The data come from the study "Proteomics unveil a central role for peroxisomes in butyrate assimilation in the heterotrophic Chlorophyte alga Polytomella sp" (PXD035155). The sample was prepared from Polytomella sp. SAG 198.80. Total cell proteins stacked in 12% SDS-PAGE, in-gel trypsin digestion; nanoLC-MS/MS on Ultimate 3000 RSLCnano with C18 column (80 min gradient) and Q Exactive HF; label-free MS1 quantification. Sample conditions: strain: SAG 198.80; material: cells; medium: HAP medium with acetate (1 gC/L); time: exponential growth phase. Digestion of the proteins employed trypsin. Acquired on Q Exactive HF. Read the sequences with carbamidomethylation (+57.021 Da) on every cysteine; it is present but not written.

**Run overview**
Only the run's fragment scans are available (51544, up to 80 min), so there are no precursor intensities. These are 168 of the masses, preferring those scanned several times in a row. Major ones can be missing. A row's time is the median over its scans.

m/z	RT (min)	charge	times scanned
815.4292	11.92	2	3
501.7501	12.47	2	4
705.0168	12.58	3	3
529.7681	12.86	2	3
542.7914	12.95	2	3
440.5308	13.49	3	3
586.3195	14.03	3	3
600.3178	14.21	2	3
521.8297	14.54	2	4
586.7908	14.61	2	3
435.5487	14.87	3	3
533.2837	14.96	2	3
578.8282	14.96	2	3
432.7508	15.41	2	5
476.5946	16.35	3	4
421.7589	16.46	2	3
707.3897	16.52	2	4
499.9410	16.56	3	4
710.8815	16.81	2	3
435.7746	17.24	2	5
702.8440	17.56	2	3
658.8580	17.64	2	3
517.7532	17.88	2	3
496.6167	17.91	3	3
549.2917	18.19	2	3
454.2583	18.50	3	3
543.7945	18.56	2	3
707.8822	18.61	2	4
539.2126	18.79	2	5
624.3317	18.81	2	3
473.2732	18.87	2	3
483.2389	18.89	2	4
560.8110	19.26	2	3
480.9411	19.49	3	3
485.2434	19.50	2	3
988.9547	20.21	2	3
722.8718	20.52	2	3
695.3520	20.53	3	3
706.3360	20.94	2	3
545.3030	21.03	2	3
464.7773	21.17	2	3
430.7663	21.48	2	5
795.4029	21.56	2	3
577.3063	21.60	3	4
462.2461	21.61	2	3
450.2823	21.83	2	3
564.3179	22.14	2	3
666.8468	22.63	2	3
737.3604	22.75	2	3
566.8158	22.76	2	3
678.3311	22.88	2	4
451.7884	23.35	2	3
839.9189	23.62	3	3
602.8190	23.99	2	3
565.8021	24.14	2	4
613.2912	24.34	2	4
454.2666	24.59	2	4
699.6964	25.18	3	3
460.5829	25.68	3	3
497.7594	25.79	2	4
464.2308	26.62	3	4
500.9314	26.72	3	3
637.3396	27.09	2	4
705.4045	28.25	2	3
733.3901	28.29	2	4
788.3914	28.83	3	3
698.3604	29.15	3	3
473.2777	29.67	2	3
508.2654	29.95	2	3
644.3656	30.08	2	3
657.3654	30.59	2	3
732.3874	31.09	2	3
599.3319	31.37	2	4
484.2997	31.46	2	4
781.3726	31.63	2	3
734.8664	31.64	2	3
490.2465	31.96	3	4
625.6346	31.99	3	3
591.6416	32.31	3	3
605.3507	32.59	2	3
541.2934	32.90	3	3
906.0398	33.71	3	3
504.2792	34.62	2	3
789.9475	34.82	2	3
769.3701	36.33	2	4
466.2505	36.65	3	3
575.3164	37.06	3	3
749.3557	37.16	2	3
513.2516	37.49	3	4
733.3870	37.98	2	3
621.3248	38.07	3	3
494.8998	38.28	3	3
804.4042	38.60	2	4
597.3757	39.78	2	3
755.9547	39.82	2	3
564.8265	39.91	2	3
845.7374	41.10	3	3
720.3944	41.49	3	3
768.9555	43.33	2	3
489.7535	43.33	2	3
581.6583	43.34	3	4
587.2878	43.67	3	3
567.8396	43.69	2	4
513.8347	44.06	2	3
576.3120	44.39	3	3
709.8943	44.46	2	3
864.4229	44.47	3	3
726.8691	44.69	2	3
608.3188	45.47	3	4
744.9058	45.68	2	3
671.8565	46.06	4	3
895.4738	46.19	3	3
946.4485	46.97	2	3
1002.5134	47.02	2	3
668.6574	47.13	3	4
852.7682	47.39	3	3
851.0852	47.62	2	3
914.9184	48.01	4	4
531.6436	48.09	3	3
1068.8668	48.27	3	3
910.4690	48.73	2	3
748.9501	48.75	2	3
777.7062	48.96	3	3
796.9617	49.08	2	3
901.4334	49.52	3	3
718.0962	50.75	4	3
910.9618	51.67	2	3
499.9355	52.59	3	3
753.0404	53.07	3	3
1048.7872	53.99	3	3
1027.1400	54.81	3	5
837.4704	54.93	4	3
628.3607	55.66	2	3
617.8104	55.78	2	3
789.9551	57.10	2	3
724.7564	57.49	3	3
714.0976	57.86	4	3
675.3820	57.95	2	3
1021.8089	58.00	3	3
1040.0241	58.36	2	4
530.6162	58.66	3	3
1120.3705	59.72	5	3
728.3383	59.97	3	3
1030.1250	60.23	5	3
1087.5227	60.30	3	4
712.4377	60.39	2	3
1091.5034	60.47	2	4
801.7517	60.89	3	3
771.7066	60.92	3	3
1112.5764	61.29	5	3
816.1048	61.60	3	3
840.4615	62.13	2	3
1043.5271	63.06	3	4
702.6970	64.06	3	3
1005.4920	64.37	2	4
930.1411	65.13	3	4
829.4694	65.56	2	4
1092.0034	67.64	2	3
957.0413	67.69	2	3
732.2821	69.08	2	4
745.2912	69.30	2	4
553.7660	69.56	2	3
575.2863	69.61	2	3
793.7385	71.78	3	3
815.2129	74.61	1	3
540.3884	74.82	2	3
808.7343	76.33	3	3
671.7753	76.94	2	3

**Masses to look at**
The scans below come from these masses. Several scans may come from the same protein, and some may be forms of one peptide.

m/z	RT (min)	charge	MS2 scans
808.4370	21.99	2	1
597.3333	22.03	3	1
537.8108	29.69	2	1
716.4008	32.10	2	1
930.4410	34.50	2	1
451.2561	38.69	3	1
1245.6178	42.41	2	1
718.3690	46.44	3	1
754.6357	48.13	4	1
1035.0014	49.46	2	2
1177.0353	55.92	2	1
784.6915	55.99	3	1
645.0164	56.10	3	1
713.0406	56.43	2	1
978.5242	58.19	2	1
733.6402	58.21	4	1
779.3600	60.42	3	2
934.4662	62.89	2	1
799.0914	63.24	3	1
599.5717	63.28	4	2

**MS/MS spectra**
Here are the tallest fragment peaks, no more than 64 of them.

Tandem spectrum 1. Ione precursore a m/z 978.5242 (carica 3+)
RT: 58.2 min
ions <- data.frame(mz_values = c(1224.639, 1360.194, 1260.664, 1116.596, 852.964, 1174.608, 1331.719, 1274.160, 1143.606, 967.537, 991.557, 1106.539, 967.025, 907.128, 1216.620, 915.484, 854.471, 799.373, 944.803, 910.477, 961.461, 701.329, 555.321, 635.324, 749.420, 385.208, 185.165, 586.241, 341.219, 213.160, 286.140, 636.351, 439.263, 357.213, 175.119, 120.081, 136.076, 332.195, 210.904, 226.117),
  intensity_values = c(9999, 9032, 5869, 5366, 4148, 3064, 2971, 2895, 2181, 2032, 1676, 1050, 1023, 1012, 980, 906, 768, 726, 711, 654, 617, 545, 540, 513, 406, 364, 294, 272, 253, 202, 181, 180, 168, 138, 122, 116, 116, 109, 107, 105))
Putative IDs:
#1 VLGDVTDGNKLDTLREVDEIFVNTIR picked at isotope +2 - 90%
Peak identities: 120.081 is imm. F; 175.119 is y1; 185.165 is a2; 213.160 is b2; 286.140 is int LGD; 357.213 is a4; 385.208 is b4; 749.420 is y6; 852.964 is y14²⁺; 907.128 is y24³⁺; 910.477 is y15²⁺; 967.025 is y16²⁺; 991.557 is y8; 1116.596 is y19²⁺; 1224.639 is y21²⁺; 1274.160 is y22²⁺; 1360.194 is y24²⁺

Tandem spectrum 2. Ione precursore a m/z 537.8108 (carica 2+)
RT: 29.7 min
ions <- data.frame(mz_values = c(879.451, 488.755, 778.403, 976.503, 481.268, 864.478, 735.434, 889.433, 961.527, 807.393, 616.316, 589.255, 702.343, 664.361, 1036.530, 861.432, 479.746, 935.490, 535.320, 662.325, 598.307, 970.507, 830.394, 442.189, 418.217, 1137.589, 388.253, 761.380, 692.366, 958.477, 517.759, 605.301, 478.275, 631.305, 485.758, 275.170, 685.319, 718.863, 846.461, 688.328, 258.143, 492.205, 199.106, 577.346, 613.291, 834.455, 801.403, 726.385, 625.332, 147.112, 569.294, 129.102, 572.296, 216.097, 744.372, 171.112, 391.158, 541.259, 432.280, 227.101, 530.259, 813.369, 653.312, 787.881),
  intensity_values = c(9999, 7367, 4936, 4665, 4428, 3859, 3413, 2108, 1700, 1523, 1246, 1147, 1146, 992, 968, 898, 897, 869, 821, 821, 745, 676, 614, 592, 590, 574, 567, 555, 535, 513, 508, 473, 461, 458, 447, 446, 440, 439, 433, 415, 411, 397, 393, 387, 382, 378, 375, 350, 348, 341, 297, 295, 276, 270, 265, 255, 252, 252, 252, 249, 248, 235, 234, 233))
Putative IDs:
#1 LPEGFVTIAK - 99%
Peak identities: 129.102 is y1-H2O; 147.112 is y1; 432.280 is y4; 481.268 is y9²⁺; 530.259 is int PEGFV; 625.332 is b6-H2O; 631.305 is int PEGFVT; 735.434 is y7; 846.461 is y8-H2O; 864.478 is y8; 961.527 is y9

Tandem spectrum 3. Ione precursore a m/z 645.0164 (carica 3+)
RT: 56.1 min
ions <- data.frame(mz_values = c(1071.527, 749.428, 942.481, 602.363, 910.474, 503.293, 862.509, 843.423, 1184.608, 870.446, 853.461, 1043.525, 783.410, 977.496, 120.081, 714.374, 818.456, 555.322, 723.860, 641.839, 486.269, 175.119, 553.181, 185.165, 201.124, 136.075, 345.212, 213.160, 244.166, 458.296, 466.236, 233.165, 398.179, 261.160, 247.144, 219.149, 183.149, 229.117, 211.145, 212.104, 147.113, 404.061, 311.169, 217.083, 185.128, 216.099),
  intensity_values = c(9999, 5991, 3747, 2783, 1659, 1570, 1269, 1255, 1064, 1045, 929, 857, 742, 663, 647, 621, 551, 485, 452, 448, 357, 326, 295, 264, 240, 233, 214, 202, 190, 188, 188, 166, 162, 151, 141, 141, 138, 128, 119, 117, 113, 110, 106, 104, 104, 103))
Putative IDs:
#1 LDTLREVDEIFVNTIR - 98%
Peak identities: 120.081 is imm. F; 175.119 is y1; 201.124 is a2; 216.099 is int NT; 217.083 is int DT; 219.149 is int FV-CO; 229.117 is b2; 233.165 is int IF-CO; 247.144 is int FV; 261.160 is int IF; 486.269 is y4-NH3; 503.293 is y4; 602.363 is y5; 749.428 is y6; 862.509 is y7; 910.474 is y15²⁺; 942.481 is b8; 1071.527 is b9; 1184.608 is b10

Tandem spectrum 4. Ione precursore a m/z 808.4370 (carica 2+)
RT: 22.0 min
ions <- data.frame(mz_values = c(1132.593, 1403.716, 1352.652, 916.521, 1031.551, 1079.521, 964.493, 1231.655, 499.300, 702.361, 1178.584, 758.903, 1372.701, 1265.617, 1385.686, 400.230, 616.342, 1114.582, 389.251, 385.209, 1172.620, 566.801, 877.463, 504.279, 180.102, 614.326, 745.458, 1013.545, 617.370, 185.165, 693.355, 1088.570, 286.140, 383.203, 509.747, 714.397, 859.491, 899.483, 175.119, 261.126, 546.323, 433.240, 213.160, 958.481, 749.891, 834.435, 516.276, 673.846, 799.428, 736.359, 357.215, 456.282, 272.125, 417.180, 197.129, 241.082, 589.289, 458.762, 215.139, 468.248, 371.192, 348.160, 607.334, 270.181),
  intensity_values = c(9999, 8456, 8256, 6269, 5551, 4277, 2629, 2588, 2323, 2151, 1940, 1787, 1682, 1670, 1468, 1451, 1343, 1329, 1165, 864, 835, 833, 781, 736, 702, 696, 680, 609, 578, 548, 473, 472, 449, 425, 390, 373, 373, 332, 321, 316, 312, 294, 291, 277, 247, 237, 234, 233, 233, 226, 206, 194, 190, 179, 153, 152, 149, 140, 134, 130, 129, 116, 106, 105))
Putative IDs:
#1 VLGDVTDGNKLDTLR - 99%
Peak identities: 175.119 is y1; 185.165 is a2; 197.129 is int TL-H2O; 213.160 is b2; 215.139 is int TL; 270.181 is b3; 272.125 is int GDV; 286.140 is int LGD; 357.215 is a4; 385.209 is b4; 389.251 is y3; 458.762 is y8²⁺; 504.279 is y4; 516.276 is y9²⁺; 566.801 is y10²⁺; 607.334 is y11-H2O²⁺; 616.342 is y11²⁺; 617.370 is y5; 673.846 is y12²⁺; 693.355 is y13-H2O²⁺; 702.361 is y13²⁺; 745.458 is y6; 749.891 is y14-H2O²⁺; 758.903 is y14²⁺; 799.428 is parent-H2O²⁺; 859.491 is y7; 916.521 is y8; 1013.545 is y9-H2O; 1031.551 is y9; 1114.582 is y10-H2O; 1132.593 is y10; 1231.655 is y11; 1385.686 is y13-H2O; 1403.716 is y13

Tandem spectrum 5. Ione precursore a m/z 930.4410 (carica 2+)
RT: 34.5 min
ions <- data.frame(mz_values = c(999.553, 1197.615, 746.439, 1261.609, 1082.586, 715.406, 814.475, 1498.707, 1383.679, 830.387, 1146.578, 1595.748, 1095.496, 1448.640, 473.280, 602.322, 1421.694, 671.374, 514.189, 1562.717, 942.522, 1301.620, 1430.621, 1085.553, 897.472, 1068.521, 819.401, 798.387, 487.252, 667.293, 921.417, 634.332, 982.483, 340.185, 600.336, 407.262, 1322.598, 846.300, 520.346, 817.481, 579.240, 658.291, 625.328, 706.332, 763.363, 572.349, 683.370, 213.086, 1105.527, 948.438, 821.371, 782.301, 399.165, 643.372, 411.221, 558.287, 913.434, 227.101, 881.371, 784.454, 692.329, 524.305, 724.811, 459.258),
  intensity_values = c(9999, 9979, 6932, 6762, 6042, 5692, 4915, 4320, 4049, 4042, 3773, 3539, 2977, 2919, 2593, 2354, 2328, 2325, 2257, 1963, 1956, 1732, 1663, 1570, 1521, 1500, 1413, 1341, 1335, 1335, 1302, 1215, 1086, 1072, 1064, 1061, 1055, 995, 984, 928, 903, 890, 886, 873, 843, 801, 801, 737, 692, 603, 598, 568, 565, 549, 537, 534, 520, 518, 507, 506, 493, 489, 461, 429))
Putative IDs:
#1 VTPDWDM(+15.99)GQVLEGQLR - 99%
Peak identities: 399.165 is int PDW; 473.280 is y4; 514.189 is int PDWD; 602.322 is y5; 715.406 is y6; 798.387 is y14-CH4SO²⁺; 814.475 is y7; 830.387 is y14²⁺; 942.522 is y8; 999.553 is y9; 1082.586 is y10-CH4SO; 1146.578 is y10; 1197.615 is y11-CH4SO; 1261.609 is y11; 1562.717 is y13

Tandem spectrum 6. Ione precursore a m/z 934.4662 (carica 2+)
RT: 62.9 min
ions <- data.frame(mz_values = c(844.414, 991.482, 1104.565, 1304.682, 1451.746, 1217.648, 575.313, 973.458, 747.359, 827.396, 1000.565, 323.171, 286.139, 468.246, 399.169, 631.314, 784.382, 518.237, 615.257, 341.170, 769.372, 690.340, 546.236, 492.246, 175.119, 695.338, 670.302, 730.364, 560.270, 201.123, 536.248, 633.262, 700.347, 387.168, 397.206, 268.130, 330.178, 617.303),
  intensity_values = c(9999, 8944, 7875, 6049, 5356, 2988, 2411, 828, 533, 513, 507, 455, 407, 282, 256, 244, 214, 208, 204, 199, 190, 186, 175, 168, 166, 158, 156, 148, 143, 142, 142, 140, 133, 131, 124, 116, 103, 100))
Putative IDs:
#1 EVGMFSLLFPGDASLER - 99%
Peak identities: 175.119 is y1; 201.123 is a2; 268.130 is b3-H2O; 286.139 is b3; 399.169 is b4-H2O; 546.236 is b5-H2O; 575.313 is y5; 633.262 is b6-H2O; 690.340 is y6; 747.359 is y7; 844.414 is y8; 991.482 is y9; 1104.565 is y10; 1217.648 is y11; 1304.682 is y12; 1451.746 is y13

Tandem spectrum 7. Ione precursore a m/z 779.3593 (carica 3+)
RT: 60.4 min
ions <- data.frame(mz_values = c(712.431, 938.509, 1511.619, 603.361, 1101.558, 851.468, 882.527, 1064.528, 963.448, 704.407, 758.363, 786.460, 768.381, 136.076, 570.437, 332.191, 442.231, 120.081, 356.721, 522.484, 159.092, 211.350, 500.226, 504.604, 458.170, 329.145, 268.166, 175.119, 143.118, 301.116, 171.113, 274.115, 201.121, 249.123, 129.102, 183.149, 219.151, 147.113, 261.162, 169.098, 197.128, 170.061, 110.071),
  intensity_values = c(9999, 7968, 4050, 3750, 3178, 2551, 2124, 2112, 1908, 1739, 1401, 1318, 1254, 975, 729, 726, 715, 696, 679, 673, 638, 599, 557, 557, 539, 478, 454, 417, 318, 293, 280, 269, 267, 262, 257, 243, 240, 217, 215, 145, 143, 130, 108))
Putative IDs:
#1 AVNSSDGMTADWYSFTPAFLR - 90%
Peak identities: 120.081 is imm. F; 136.076 is imm. Y; 143.118 is a2; 159.092 is imm. W; 169.098 is int PA; 171.113 is b2; 175.119 is y1; 249.123 is int FT; 261.162 is int FL; 603.361 is y5; 704.407 is y6; 938.509 is y8

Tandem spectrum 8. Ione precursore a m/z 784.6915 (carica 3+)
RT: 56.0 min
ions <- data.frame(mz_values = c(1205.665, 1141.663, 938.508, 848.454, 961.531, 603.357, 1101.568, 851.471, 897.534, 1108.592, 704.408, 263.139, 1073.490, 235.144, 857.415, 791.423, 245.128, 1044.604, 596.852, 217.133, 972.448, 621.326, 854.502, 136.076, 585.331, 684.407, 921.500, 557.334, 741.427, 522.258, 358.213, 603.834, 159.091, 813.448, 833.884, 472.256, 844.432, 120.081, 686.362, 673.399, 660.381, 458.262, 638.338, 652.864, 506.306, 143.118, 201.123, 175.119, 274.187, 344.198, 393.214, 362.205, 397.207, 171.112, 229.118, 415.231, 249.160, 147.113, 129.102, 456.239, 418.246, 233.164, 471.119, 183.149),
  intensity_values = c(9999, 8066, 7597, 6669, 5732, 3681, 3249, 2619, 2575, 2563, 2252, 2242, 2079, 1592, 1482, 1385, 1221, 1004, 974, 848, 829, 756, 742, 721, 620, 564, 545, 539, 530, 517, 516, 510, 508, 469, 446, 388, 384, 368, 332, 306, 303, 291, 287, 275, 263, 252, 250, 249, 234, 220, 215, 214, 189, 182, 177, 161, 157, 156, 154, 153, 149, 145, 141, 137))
Relative to scan 7, the neutral mass is about 16.00 Da heavier. The peaks in common include that scan's b2, y1, y5, y6 and y8.
Putative IDs:
#1 AVNSSDGM(+15.99)TADWYSFTPAFLR - 90%
Peak identities: 120.081 is imm. F; 136.076 is imm. Y; 143.118 is a2; 159.091 is imm. W; 171.112 is b2; 175.119 is y1; 344.198 is y6-NH3²⁺; 418.246 is y3-NH3; 506.306 is y4; 603.357 is y5; 704.408 is y6; 851.471 is y7; 938.508 is y8; 1101.568 is y9

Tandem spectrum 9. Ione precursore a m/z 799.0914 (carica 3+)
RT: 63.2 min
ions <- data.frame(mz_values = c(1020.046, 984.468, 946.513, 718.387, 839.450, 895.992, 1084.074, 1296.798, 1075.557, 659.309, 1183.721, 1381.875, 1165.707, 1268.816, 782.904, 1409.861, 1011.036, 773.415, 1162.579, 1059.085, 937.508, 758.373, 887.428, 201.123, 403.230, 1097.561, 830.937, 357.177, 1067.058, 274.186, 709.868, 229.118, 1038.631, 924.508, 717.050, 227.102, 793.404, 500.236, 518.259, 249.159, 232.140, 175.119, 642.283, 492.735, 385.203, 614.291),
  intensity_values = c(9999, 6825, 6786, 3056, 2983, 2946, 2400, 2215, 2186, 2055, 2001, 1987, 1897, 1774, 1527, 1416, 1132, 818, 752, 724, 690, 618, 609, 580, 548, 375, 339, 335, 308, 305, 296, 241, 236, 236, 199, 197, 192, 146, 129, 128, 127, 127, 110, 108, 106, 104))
Putative IDs:
#1 DLQFTLIEPFRELFKDEVR - 99%
Peak identities: 175.119 is y1; 201.123 is a2; 227.102 is int EP; 229.118 is b2; 274.186 is y2; 357.177 is b3; 403.230 is y3; 518.259 is y4; 709.868 is y11-NH3²⁺; 718.387 is b6; 782.904 is y12²⁺; 830.937 is y13-NH3²⁺; 839.450 is y13²⁺; 895.992 is y14²⁺; 937.508 is y15-H2O²⁺; 946.513 is y15²⁺; 1011.036 is y16-H2O²⁺; 1020.046 is y16²⁺; 1075.557 is y17-NH3²⁺; 1084.074 is y17²⁺

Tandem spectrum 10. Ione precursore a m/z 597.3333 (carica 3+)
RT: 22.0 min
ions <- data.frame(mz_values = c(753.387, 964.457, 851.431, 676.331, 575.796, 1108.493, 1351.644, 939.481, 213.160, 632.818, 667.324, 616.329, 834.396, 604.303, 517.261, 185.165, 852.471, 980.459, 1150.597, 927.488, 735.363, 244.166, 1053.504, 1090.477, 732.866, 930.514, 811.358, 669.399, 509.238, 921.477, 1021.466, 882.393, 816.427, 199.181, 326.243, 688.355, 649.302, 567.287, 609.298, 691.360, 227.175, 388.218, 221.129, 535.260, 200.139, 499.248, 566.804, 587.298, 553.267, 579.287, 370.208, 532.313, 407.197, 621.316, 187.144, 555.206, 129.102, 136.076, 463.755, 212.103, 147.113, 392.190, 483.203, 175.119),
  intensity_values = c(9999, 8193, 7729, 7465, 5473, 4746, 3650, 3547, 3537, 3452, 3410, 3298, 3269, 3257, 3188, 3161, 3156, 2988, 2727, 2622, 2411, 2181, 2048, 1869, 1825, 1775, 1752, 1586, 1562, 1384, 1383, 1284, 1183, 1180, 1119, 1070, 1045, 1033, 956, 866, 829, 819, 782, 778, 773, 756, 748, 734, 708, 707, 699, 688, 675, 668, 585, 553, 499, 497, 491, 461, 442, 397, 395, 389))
Putative IDs:
#1 VIILSGGPNSVHVEGSPK - 99%
Peak identities: 129.102 is y1-H2O; 147.113 is y1; 185.165 is a2; 199.181 is int II-CO; 212.103 is int PN; 213.160 is b2; 227.175 is int II; 244.166 is y2; 326.243 is b3; 370.208 is y4-H2O; 388.218 is y4; 499.248 is y5-H2O; 517.261 is y5; 535.260 is int PNSVH; 567.287 is y11-NH3²⁺; 575.796 is y11²⁺; 604.303 is y12²⁺; 616.329 is y6; 632.818 is y13²⁺; 667.324 is y14-H2O²⁺; 676.331 is y14²⁺; 732.866 is y15²⁺; 753.387 is y7; 921.477 is y9-H2O; 939.481 is y9; 1150.597 is y11; 1351.644 is y14

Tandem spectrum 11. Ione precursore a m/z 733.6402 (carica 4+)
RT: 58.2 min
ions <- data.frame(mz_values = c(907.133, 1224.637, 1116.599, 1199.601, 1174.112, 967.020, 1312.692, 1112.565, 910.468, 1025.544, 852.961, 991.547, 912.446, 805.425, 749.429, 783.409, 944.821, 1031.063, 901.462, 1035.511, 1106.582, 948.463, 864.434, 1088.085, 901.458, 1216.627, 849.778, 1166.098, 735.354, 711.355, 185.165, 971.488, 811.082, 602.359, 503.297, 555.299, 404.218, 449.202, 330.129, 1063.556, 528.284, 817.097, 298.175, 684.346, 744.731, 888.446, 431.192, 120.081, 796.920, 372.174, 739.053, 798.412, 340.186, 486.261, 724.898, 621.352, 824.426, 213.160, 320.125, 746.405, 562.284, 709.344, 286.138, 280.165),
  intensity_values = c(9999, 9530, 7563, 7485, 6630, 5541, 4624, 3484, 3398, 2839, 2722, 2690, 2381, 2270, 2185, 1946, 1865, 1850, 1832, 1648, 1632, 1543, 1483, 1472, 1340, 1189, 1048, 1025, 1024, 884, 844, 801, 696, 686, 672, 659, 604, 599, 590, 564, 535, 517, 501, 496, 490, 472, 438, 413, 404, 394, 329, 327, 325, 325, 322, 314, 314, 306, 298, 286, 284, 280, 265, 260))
Against scan 3, this peptide measures about 998.50 Da heavier. Shared peaks include that scan's y4, y5, y6 and y15²⁺.
Putative IDs:
#1 VLGDVTDGNKLDTLREVDEIFVNTIR - 99%
Peak identities: 120.081 is imm. F; 185.165 is a2; 213.160 is b2; 286.138 is int LGD; 486.261 is y4-NH3; 503.297 is y4; 602.359 is y5; 744.731 is y19³⁺; 749.429 is y6; 849.778 is y22³⁺; 852.961 is y14²⁺; 901.462 is y15-H2O²⁺; 907.133 is y24³⁺; 910.468 is y15²⁺; 944.821 is y25³⁺; 967.020 is y16²⁺; 991.547 is y8; 1031.063 is y17²⁺; 1035.511 is b19²⁺; 1088.085 is y18²⁺; 1106.582 is y9; 1116.599 is y19²⁺; 1174.112 is y20²⁺; 1224.637 is y21²⁺
Likely co-fragmented peptide: IEEIPEIPLVLSDDVQSVAK/3 at m/z 732.07, with 372.174 is b3; 711.355 is b6; 746.405 is y7; 948.463 is y9

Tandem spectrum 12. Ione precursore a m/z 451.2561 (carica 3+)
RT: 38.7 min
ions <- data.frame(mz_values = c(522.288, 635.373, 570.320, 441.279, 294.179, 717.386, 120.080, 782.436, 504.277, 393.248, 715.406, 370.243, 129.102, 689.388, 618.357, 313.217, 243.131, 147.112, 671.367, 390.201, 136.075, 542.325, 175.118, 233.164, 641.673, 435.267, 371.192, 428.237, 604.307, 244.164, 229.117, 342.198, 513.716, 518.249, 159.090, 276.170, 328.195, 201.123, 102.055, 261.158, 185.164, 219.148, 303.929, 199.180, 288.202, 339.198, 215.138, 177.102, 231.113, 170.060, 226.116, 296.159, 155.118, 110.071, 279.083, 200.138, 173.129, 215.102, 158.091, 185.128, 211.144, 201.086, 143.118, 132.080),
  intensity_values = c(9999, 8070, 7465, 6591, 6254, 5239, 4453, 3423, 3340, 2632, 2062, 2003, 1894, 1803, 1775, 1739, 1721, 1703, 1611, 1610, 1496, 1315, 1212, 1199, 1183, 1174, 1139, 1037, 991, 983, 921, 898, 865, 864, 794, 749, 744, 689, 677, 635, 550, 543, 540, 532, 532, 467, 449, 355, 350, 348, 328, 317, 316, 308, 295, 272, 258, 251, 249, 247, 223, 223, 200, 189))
Putative IDs:
#1 KAIGAEFIEVFK - 99%
Peak identities: 102.055 is imm. E; 120.080 is imm. F; 129.102 is y1-H2O; 147.112 is y1; 185.128 is int AI; 200.138 is b2; 201.086 is int AE; 201.123 is int EV-CO; 215.138 is int IE-CO; 229.117 is int EV; 233.164 is int FI-CO; 243.131 is int IE; 261.158 is int FI; 276.170 is y2-H2O; 294.179 is y2; 342.198 is int IEV; 370.243 is b4; 371.192 is int IGAE; 390.201 is int EFI; 393.248 is y3; 441.279 is b5; 504.277 is y4-H2O; 522.288 is y4; 542.325 is a6; 570.320 is b6; 635.373 is y5; 717.386 is b7; 782.436 is y6

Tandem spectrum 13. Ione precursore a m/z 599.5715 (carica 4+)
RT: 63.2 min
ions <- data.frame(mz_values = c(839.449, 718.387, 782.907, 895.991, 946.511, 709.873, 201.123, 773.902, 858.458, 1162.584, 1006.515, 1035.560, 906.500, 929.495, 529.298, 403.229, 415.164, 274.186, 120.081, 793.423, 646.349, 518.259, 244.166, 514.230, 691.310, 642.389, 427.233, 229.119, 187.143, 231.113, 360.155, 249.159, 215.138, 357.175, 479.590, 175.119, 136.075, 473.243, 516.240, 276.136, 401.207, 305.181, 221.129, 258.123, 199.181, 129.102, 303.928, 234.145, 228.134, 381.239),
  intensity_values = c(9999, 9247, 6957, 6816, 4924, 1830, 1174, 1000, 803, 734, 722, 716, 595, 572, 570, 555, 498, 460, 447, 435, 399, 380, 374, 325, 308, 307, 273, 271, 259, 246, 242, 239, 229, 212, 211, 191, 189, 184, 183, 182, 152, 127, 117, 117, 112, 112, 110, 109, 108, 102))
Same neutral mass as scan 9, at another charge and at about the same time. Recurring here: scan 9's y1, y2, y3, y4, y12²⁺, y13²⁺, y14²⁺ and y15²⁺.
Putative IDs:
#1 DLQFTLIEPFRELFKDEVR - 99%
Peak identities: 120.081 is imm. F; 175.119 is y1; 187.143 is int TL-CO; 201.123 is a2; 215.138 is int TL; 229.119 is b2; 274.186 is y2; 276.136 is int QF; 357.175 is b3; 403.229 is y3; 518.259 is y4; 646.349 is y5; 709.873 is y11-NH3²⁺; 773.902 is y12-H2O²⁺; 782.907 is y12²⁺; 793.423 is y6; 839.449 is y13²⁺; 895.991 is y14²⁺; 906.500 is y7; 946.511 is y15²⁺

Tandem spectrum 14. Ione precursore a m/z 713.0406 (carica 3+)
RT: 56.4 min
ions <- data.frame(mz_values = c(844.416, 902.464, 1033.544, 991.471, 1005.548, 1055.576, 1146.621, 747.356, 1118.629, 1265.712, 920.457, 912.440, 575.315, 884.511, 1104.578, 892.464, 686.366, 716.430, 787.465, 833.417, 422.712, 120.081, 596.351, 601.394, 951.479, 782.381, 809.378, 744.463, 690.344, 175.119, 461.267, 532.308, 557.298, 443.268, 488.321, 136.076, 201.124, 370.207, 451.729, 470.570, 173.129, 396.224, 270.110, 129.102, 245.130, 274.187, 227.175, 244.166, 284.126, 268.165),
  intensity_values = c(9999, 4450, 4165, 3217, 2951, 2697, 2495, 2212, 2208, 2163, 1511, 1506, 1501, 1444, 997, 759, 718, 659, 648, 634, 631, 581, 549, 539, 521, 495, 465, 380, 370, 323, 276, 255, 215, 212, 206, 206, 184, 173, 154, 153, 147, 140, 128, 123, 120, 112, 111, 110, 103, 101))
Compared with scan 6, the neutral mass is about 269.18 Da heavier. Shared peaks include that scan's y1, y5, y6, y7, y8, y9 and y10.
Putative IDs:
#1 IREVGMFSLLFPGDASLER - 99%
Peak identities: 120.081 is imm. F; 173.129 is int SL-CO; 175.119 is y1; 201.124 is int SL; 227.175 is int LL; 245.130 is int FP; 270.110 is int PGD; 422.712 is y8²⁺; 451.729 is b8-H2O²⁺; 557.298 is y5-H2O; 575.315 is y5; 686.366 is b6; 690.344 is y6; 747.356 is y7; 833.417 is b7; 844.416 is y8; 902.464 is b8-H2O; 920.457 is b8; 991.471 is y9; 1005.548 is a9; 1033.544 is b9; 1104.578 is y10; 1146.621 is b10
Likely co-fragmented peptide: AGAGLAAGAVGALVGNPADLSLIR/3 at m/z 712.07, with 370.207 is b5; 488.321 is y4; 716.430 is y6; 787.465 is y7

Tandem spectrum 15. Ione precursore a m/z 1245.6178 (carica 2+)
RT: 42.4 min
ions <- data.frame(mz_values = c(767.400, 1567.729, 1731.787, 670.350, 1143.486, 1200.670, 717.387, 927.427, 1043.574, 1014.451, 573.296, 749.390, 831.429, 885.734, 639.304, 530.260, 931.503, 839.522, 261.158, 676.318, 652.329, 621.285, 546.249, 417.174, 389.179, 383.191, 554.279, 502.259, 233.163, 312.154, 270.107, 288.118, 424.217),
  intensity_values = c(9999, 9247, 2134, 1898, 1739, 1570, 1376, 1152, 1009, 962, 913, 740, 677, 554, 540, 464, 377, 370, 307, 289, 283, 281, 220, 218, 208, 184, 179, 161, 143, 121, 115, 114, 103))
Putative IDs:
#1 FLVQGTLYPDVIESCPPPGSGQK picked at isotope +1 - 85%
Peak identities: 233.163 is a2; 261.158 is b2; 312.154 is int PDV; 554.279 is int PDVIE; 573.296 is y6; 652.329 is y7-H2O; 670.350 is y7; 749.390 is y8-H2O; 767.400 is y8; 927.427 is y9; 1014.451 is y10; 1567.729 is y15

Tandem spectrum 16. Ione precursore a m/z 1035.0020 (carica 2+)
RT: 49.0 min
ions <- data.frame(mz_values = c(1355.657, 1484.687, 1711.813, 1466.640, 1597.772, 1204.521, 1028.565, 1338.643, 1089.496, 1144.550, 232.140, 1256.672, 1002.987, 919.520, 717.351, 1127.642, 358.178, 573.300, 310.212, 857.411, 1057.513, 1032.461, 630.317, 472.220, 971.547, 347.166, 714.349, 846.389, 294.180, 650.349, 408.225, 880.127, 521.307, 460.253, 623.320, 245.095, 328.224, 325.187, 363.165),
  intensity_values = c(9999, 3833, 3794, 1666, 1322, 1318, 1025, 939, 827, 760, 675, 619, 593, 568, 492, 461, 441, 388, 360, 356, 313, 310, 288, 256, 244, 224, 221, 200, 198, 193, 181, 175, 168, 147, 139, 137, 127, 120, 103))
Putative IDs:
#1 M(+15.99)PINIEPNSSLFSYLN(+0.98)GR - 95%
Peak identities: 232.140 is y2; 245.095 is b2; 294.180 is b3-CH4SO; 325.187 is int PIN; 347.166 is y3; 358.178 is b3; 408.225 is b4-CH4SO; 460.253 is y4; 472.220 is b4; 521.307 is b5-CH4SO; 623.320 is y5; 650.349 is b6-CH4SO; 714.349 is b6; 857.411 is y7; 1057.513 is y9; 1144.550 is y10; 1338.643 is y12-NH3; 1355.657 is y12; 1484.687 is y13; 1597.772 is y14; 1711.813 is y15

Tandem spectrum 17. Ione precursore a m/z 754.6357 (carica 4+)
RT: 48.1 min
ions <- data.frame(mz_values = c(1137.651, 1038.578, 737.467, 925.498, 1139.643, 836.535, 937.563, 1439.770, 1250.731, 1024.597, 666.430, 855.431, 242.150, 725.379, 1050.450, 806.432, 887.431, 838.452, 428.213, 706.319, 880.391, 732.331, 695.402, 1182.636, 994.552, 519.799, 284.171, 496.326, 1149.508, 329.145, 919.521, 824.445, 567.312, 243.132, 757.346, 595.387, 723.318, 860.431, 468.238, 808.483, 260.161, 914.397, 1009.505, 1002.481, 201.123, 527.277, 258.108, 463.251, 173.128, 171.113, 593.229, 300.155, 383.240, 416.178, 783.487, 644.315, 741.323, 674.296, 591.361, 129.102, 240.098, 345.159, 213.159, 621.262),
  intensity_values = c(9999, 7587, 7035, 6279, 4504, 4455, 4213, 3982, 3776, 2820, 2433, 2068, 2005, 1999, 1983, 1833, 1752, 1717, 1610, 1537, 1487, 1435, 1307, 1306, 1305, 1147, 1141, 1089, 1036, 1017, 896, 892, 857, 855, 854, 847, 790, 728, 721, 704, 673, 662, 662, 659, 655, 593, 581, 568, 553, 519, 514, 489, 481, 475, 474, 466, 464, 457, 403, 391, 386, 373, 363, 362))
Putative IDs:
#1 VAEQVGPDDHAICALSGGVDSTVAAVLVHK - 99%
Peak identities: 129.102 is y1-H2O; 171.113 is b2; 242.150 is int VAA; 284.171 is y2; 300.155 is b3; 329.145 is int AEQ; 345.159 is int AIC; 383.240 is y3; 428.213 is b4; 496.326 is y4; 527.277 is b5; 595.387 is y5; 666.430 is y6; 723.318 is b14-H2O²⁺; 732.331 is b14²⁺; 737.467 is y7; 836.535 is y8; 880.391 is b18-H2O²⁺; 1024.597 is y10; 1139.643 is y11; 1439.770 is y15

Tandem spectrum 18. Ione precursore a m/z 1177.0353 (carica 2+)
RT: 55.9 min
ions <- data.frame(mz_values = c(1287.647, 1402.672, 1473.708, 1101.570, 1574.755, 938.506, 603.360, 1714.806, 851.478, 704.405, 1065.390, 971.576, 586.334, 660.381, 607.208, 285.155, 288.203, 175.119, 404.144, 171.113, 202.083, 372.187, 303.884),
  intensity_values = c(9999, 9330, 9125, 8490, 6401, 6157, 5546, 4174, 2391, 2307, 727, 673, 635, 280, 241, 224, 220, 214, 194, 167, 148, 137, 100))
Putative IDs:
#1 AVNSSDGM(+15.99)TADWYSFTPAFLR picked at isotope +1 - 99%
Peak identities: 171.113 is b2; 175.119 is y1; 202.083 is int NS; 285.155 is b3; 288.203 is y2; 372.187 is b4; 586.334 is y5-NH3; 603.360 is y5; 704.405 is y6; 851.478 is y7; 938.506 is y8; 1101.570 is y9; 1287.647 is y10; 1402.672 is y11; 1473.708 is y12; 1574.755 is y13

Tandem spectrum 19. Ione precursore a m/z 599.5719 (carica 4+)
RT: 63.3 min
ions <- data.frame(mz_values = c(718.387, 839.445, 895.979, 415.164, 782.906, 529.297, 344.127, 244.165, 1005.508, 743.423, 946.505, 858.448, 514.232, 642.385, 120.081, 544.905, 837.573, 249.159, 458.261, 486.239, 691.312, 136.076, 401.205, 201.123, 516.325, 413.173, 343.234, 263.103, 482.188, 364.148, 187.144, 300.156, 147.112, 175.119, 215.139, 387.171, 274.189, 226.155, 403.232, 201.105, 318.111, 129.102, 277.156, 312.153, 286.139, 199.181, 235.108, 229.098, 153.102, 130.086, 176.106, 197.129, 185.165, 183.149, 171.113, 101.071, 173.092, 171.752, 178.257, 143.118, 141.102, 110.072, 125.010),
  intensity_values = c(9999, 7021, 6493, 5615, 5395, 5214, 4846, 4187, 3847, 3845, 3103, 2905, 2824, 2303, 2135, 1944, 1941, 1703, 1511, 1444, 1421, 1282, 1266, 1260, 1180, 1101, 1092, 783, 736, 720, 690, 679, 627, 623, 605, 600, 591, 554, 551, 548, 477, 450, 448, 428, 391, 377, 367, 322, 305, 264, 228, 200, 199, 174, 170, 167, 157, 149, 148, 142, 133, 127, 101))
The same precursor as scan 13 and at about the same time. Shared peaks include scan 13's y1, y2, y3, y12²⁺, y13²⁺, y14²⁺ and y15²⁺.
Putative IDs:
#1 DLQFTLIEPFRELFKDEVR - 90%
Peak identities: 101.071 is imm. Q; 120.081 is imm. F; 175.119 is y1; 201.123 is a2; 274.189 is y2; 403.232 is y3; 486.239 is b4-H2O; 718.387 is b6; 782.906 is y12²⁺; 839.445 is y13²⁺; 895.979 is y14²⁺; 946.505 is y15²⁺

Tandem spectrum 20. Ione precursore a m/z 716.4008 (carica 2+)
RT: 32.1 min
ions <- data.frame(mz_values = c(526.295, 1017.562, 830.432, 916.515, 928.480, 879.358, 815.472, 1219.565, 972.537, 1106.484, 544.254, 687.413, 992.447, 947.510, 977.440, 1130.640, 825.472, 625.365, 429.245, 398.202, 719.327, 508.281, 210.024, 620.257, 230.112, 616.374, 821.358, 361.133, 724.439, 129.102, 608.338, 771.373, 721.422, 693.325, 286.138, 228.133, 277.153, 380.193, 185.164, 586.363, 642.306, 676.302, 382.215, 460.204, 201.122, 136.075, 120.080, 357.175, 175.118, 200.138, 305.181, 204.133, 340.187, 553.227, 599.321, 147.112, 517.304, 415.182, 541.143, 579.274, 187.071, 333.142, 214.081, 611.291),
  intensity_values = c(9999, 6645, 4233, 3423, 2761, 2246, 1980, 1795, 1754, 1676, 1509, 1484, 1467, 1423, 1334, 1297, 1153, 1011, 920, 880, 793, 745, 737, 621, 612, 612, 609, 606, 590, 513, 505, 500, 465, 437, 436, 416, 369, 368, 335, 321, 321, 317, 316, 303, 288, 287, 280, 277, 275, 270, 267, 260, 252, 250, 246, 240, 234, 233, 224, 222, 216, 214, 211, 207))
Putative IDs:
#1 FGPLTTQAVQTLR - 99%
Peak identities: 120.080 is imm. F; 175.118 is y1; 517.304 is y4; 599.321 is b6-H2O; 616.374 is y5; 687.413 is y6; 815.472 is y7; 916.515 is y8; 1017.562 is y9; 1130.640 is y10

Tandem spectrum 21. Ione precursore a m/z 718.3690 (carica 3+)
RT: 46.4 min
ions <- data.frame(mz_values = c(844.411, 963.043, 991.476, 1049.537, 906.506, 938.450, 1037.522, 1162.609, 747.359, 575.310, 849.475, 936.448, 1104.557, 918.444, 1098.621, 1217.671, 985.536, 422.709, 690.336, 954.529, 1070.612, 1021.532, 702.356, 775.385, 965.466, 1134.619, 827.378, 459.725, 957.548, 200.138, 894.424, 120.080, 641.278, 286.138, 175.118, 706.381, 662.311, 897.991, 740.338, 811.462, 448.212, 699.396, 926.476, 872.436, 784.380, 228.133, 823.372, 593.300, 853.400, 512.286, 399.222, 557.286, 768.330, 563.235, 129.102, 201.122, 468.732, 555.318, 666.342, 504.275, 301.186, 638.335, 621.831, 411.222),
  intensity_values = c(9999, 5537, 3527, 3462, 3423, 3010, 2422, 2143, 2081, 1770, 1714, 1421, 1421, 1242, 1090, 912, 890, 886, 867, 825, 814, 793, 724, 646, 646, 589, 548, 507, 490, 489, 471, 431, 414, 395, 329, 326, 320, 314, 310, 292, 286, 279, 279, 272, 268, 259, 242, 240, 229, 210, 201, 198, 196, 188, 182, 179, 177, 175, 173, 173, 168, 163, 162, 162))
Against scan 14, this peptide measures about 15.99 Da heavier. Recurring here: that scan's y1, y5, y6, y7, y8, y8²⁺, y9 and y10. Moved by the same mass: that scan's b6 to 702.356, b8 to 936.448, b9 to 1049.537, b10 to 1162.609.
Putative IDs:
#1 IREVGM(+15.99)FSLLFPGDASLER - 99%
Peak identities: 120.080 is imm. F; 175.118 is y1; 201.122 is int SL; 286.138 is int EVG; 422.709 is y8²⁺; 459.725 is b8-H2O²⁺; 468.732 is b8²⁺; 504.275 is y4; 555.318 is b5; 575.310 is y5; 690.336 is y6; 702.356 is b6; 747.359 is y7; 827.378 is y8-NH3; 844.411 is y8; 918.444 is b8-H2O; 936.448 is b8; 985.536 is b9-CH4SO; 991.476 is y9; 1049.537 is b9; 1098.621 is b10-CH4SO; 1104.557 is y10; 1134.619 is a10; 1162.609 is b10

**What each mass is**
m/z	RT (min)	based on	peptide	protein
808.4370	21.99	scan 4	VLGDVTDGNKLDTLR	GMP synthase [glutamine-hydrolyzing] (A0A7S0YS74)
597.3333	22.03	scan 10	VIILSGGPNSVHVEGSPK	GMP synthase [glutamine-hydrolyzing] (A0A7S0YS74)
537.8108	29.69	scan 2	LPEGFVTIAK	GMP synthase [glutamine-hydrolyzing] (A0A7S0YS74)
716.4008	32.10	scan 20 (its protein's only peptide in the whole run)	FGPLTTQAVQTLR	RNA 3'-terminal phosphate cyclase domain-containing protein (A0A7S0UXI8) (rests on one peptide)
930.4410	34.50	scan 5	VTPDWDM(+15.99)GQVLEGQLR	GMP synthase [glutamine-hydrolyzing] (A0A7S0YS74)
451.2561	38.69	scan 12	KAIGAEFIEVFK	GMP synthase [glutamine-hydrolyzing] (A0A7S0YS74)
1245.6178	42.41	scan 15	FLVQGTLYPDVIESCPPPGSGQK picked at isotope +1	GMP synthase [glutamine-hydrolyzing] (A0A7S0YS74)
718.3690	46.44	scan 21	IREVGM(+15.99)FSLLFPGDASLER	GMP synthase [glutamine-hydrolyzing] (A0A7S0YS74)
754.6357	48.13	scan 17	VAEQVGPDDHAICALSGGVDSTVAAVLVHK	GMP synthase [glutamine-hydrolyzing] (A0A7S0YS74)
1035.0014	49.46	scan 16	M(+15.99)PINIEPNSSLFSYLN(+0.98)GR	GMP synthase [glutamine-hydrolyzing] (A0A7S0YS74)
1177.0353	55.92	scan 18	AVNSSDGM(+15.99)TADWYSFTPAFLR picked at isotope +1	GMP synthase [glutamine-hydrolyzing] (A0A7S0YS74)
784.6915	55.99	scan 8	AVNSSDGM(+15.99)TADWYSFTPAFLR	GMP synthase [glutamine-hydrolyzing] (A0A7S0YS74)
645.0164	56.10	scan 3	LDTLREVDEIFVNTIR	GMP synthase [glutamine-hydrolyzing] (A0A7S0YS74)
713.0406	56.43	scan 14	IREVGMFSLLFPGDASLER	GMP synthase [glutamine-hydrolyzing] (A0A7S0YS74)
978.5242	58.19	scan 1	VLGDVTDGNKLDTLREVDEIFVNTIR picked at isotope +2	GMP synthase [glutamine-hydrolyzing] (A0A7S0YS74)
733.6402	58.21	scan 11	VLGDVTDGNKLDTLREVDEIFVNTIR	GMP synthase [glutamine-hydrolyzing] (A0A7S0YS74)
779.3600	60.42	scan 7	AVNSSDGMTADWYSFTPAFLR	GMP synthase [glutamine-hydrolyzing] (A0A7S0YS74)
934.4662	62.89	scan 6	EVGMFSLLFPGDASLER	GMP synthase [glutamine-hydrolyzing] (A0A7S0YS74)
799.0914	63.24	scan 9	DLQFTLIEPFRELFKDEVR	GMP synthase [glutamine-hydrolyzing] (A0A7S0YS74)
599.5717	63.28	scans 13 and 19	DLQFTLIEPFRELFKDEVR	GMP synthase [glutamine-hydrolyzing] (A0A7S0YS74)

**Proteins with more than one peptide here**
- Scans 1, 2, 3, 4, 5, 6, 7, 8, 9, 10, 11, 12, 13, 14, 15, 16, 17, 18, 19 and 21: 14 peptides of GMP synthase [glutamine-hydrolyzing] (PPAR00522_LOCUS17703, A0A7S0YS74, Polytomella parva). These scans cover residues 25-43, 51-68, 114-131, 147-156, 201-216, 218-247, 307-318, 334-356, 373-391, 418-443 and 481-501 of its 532 residues.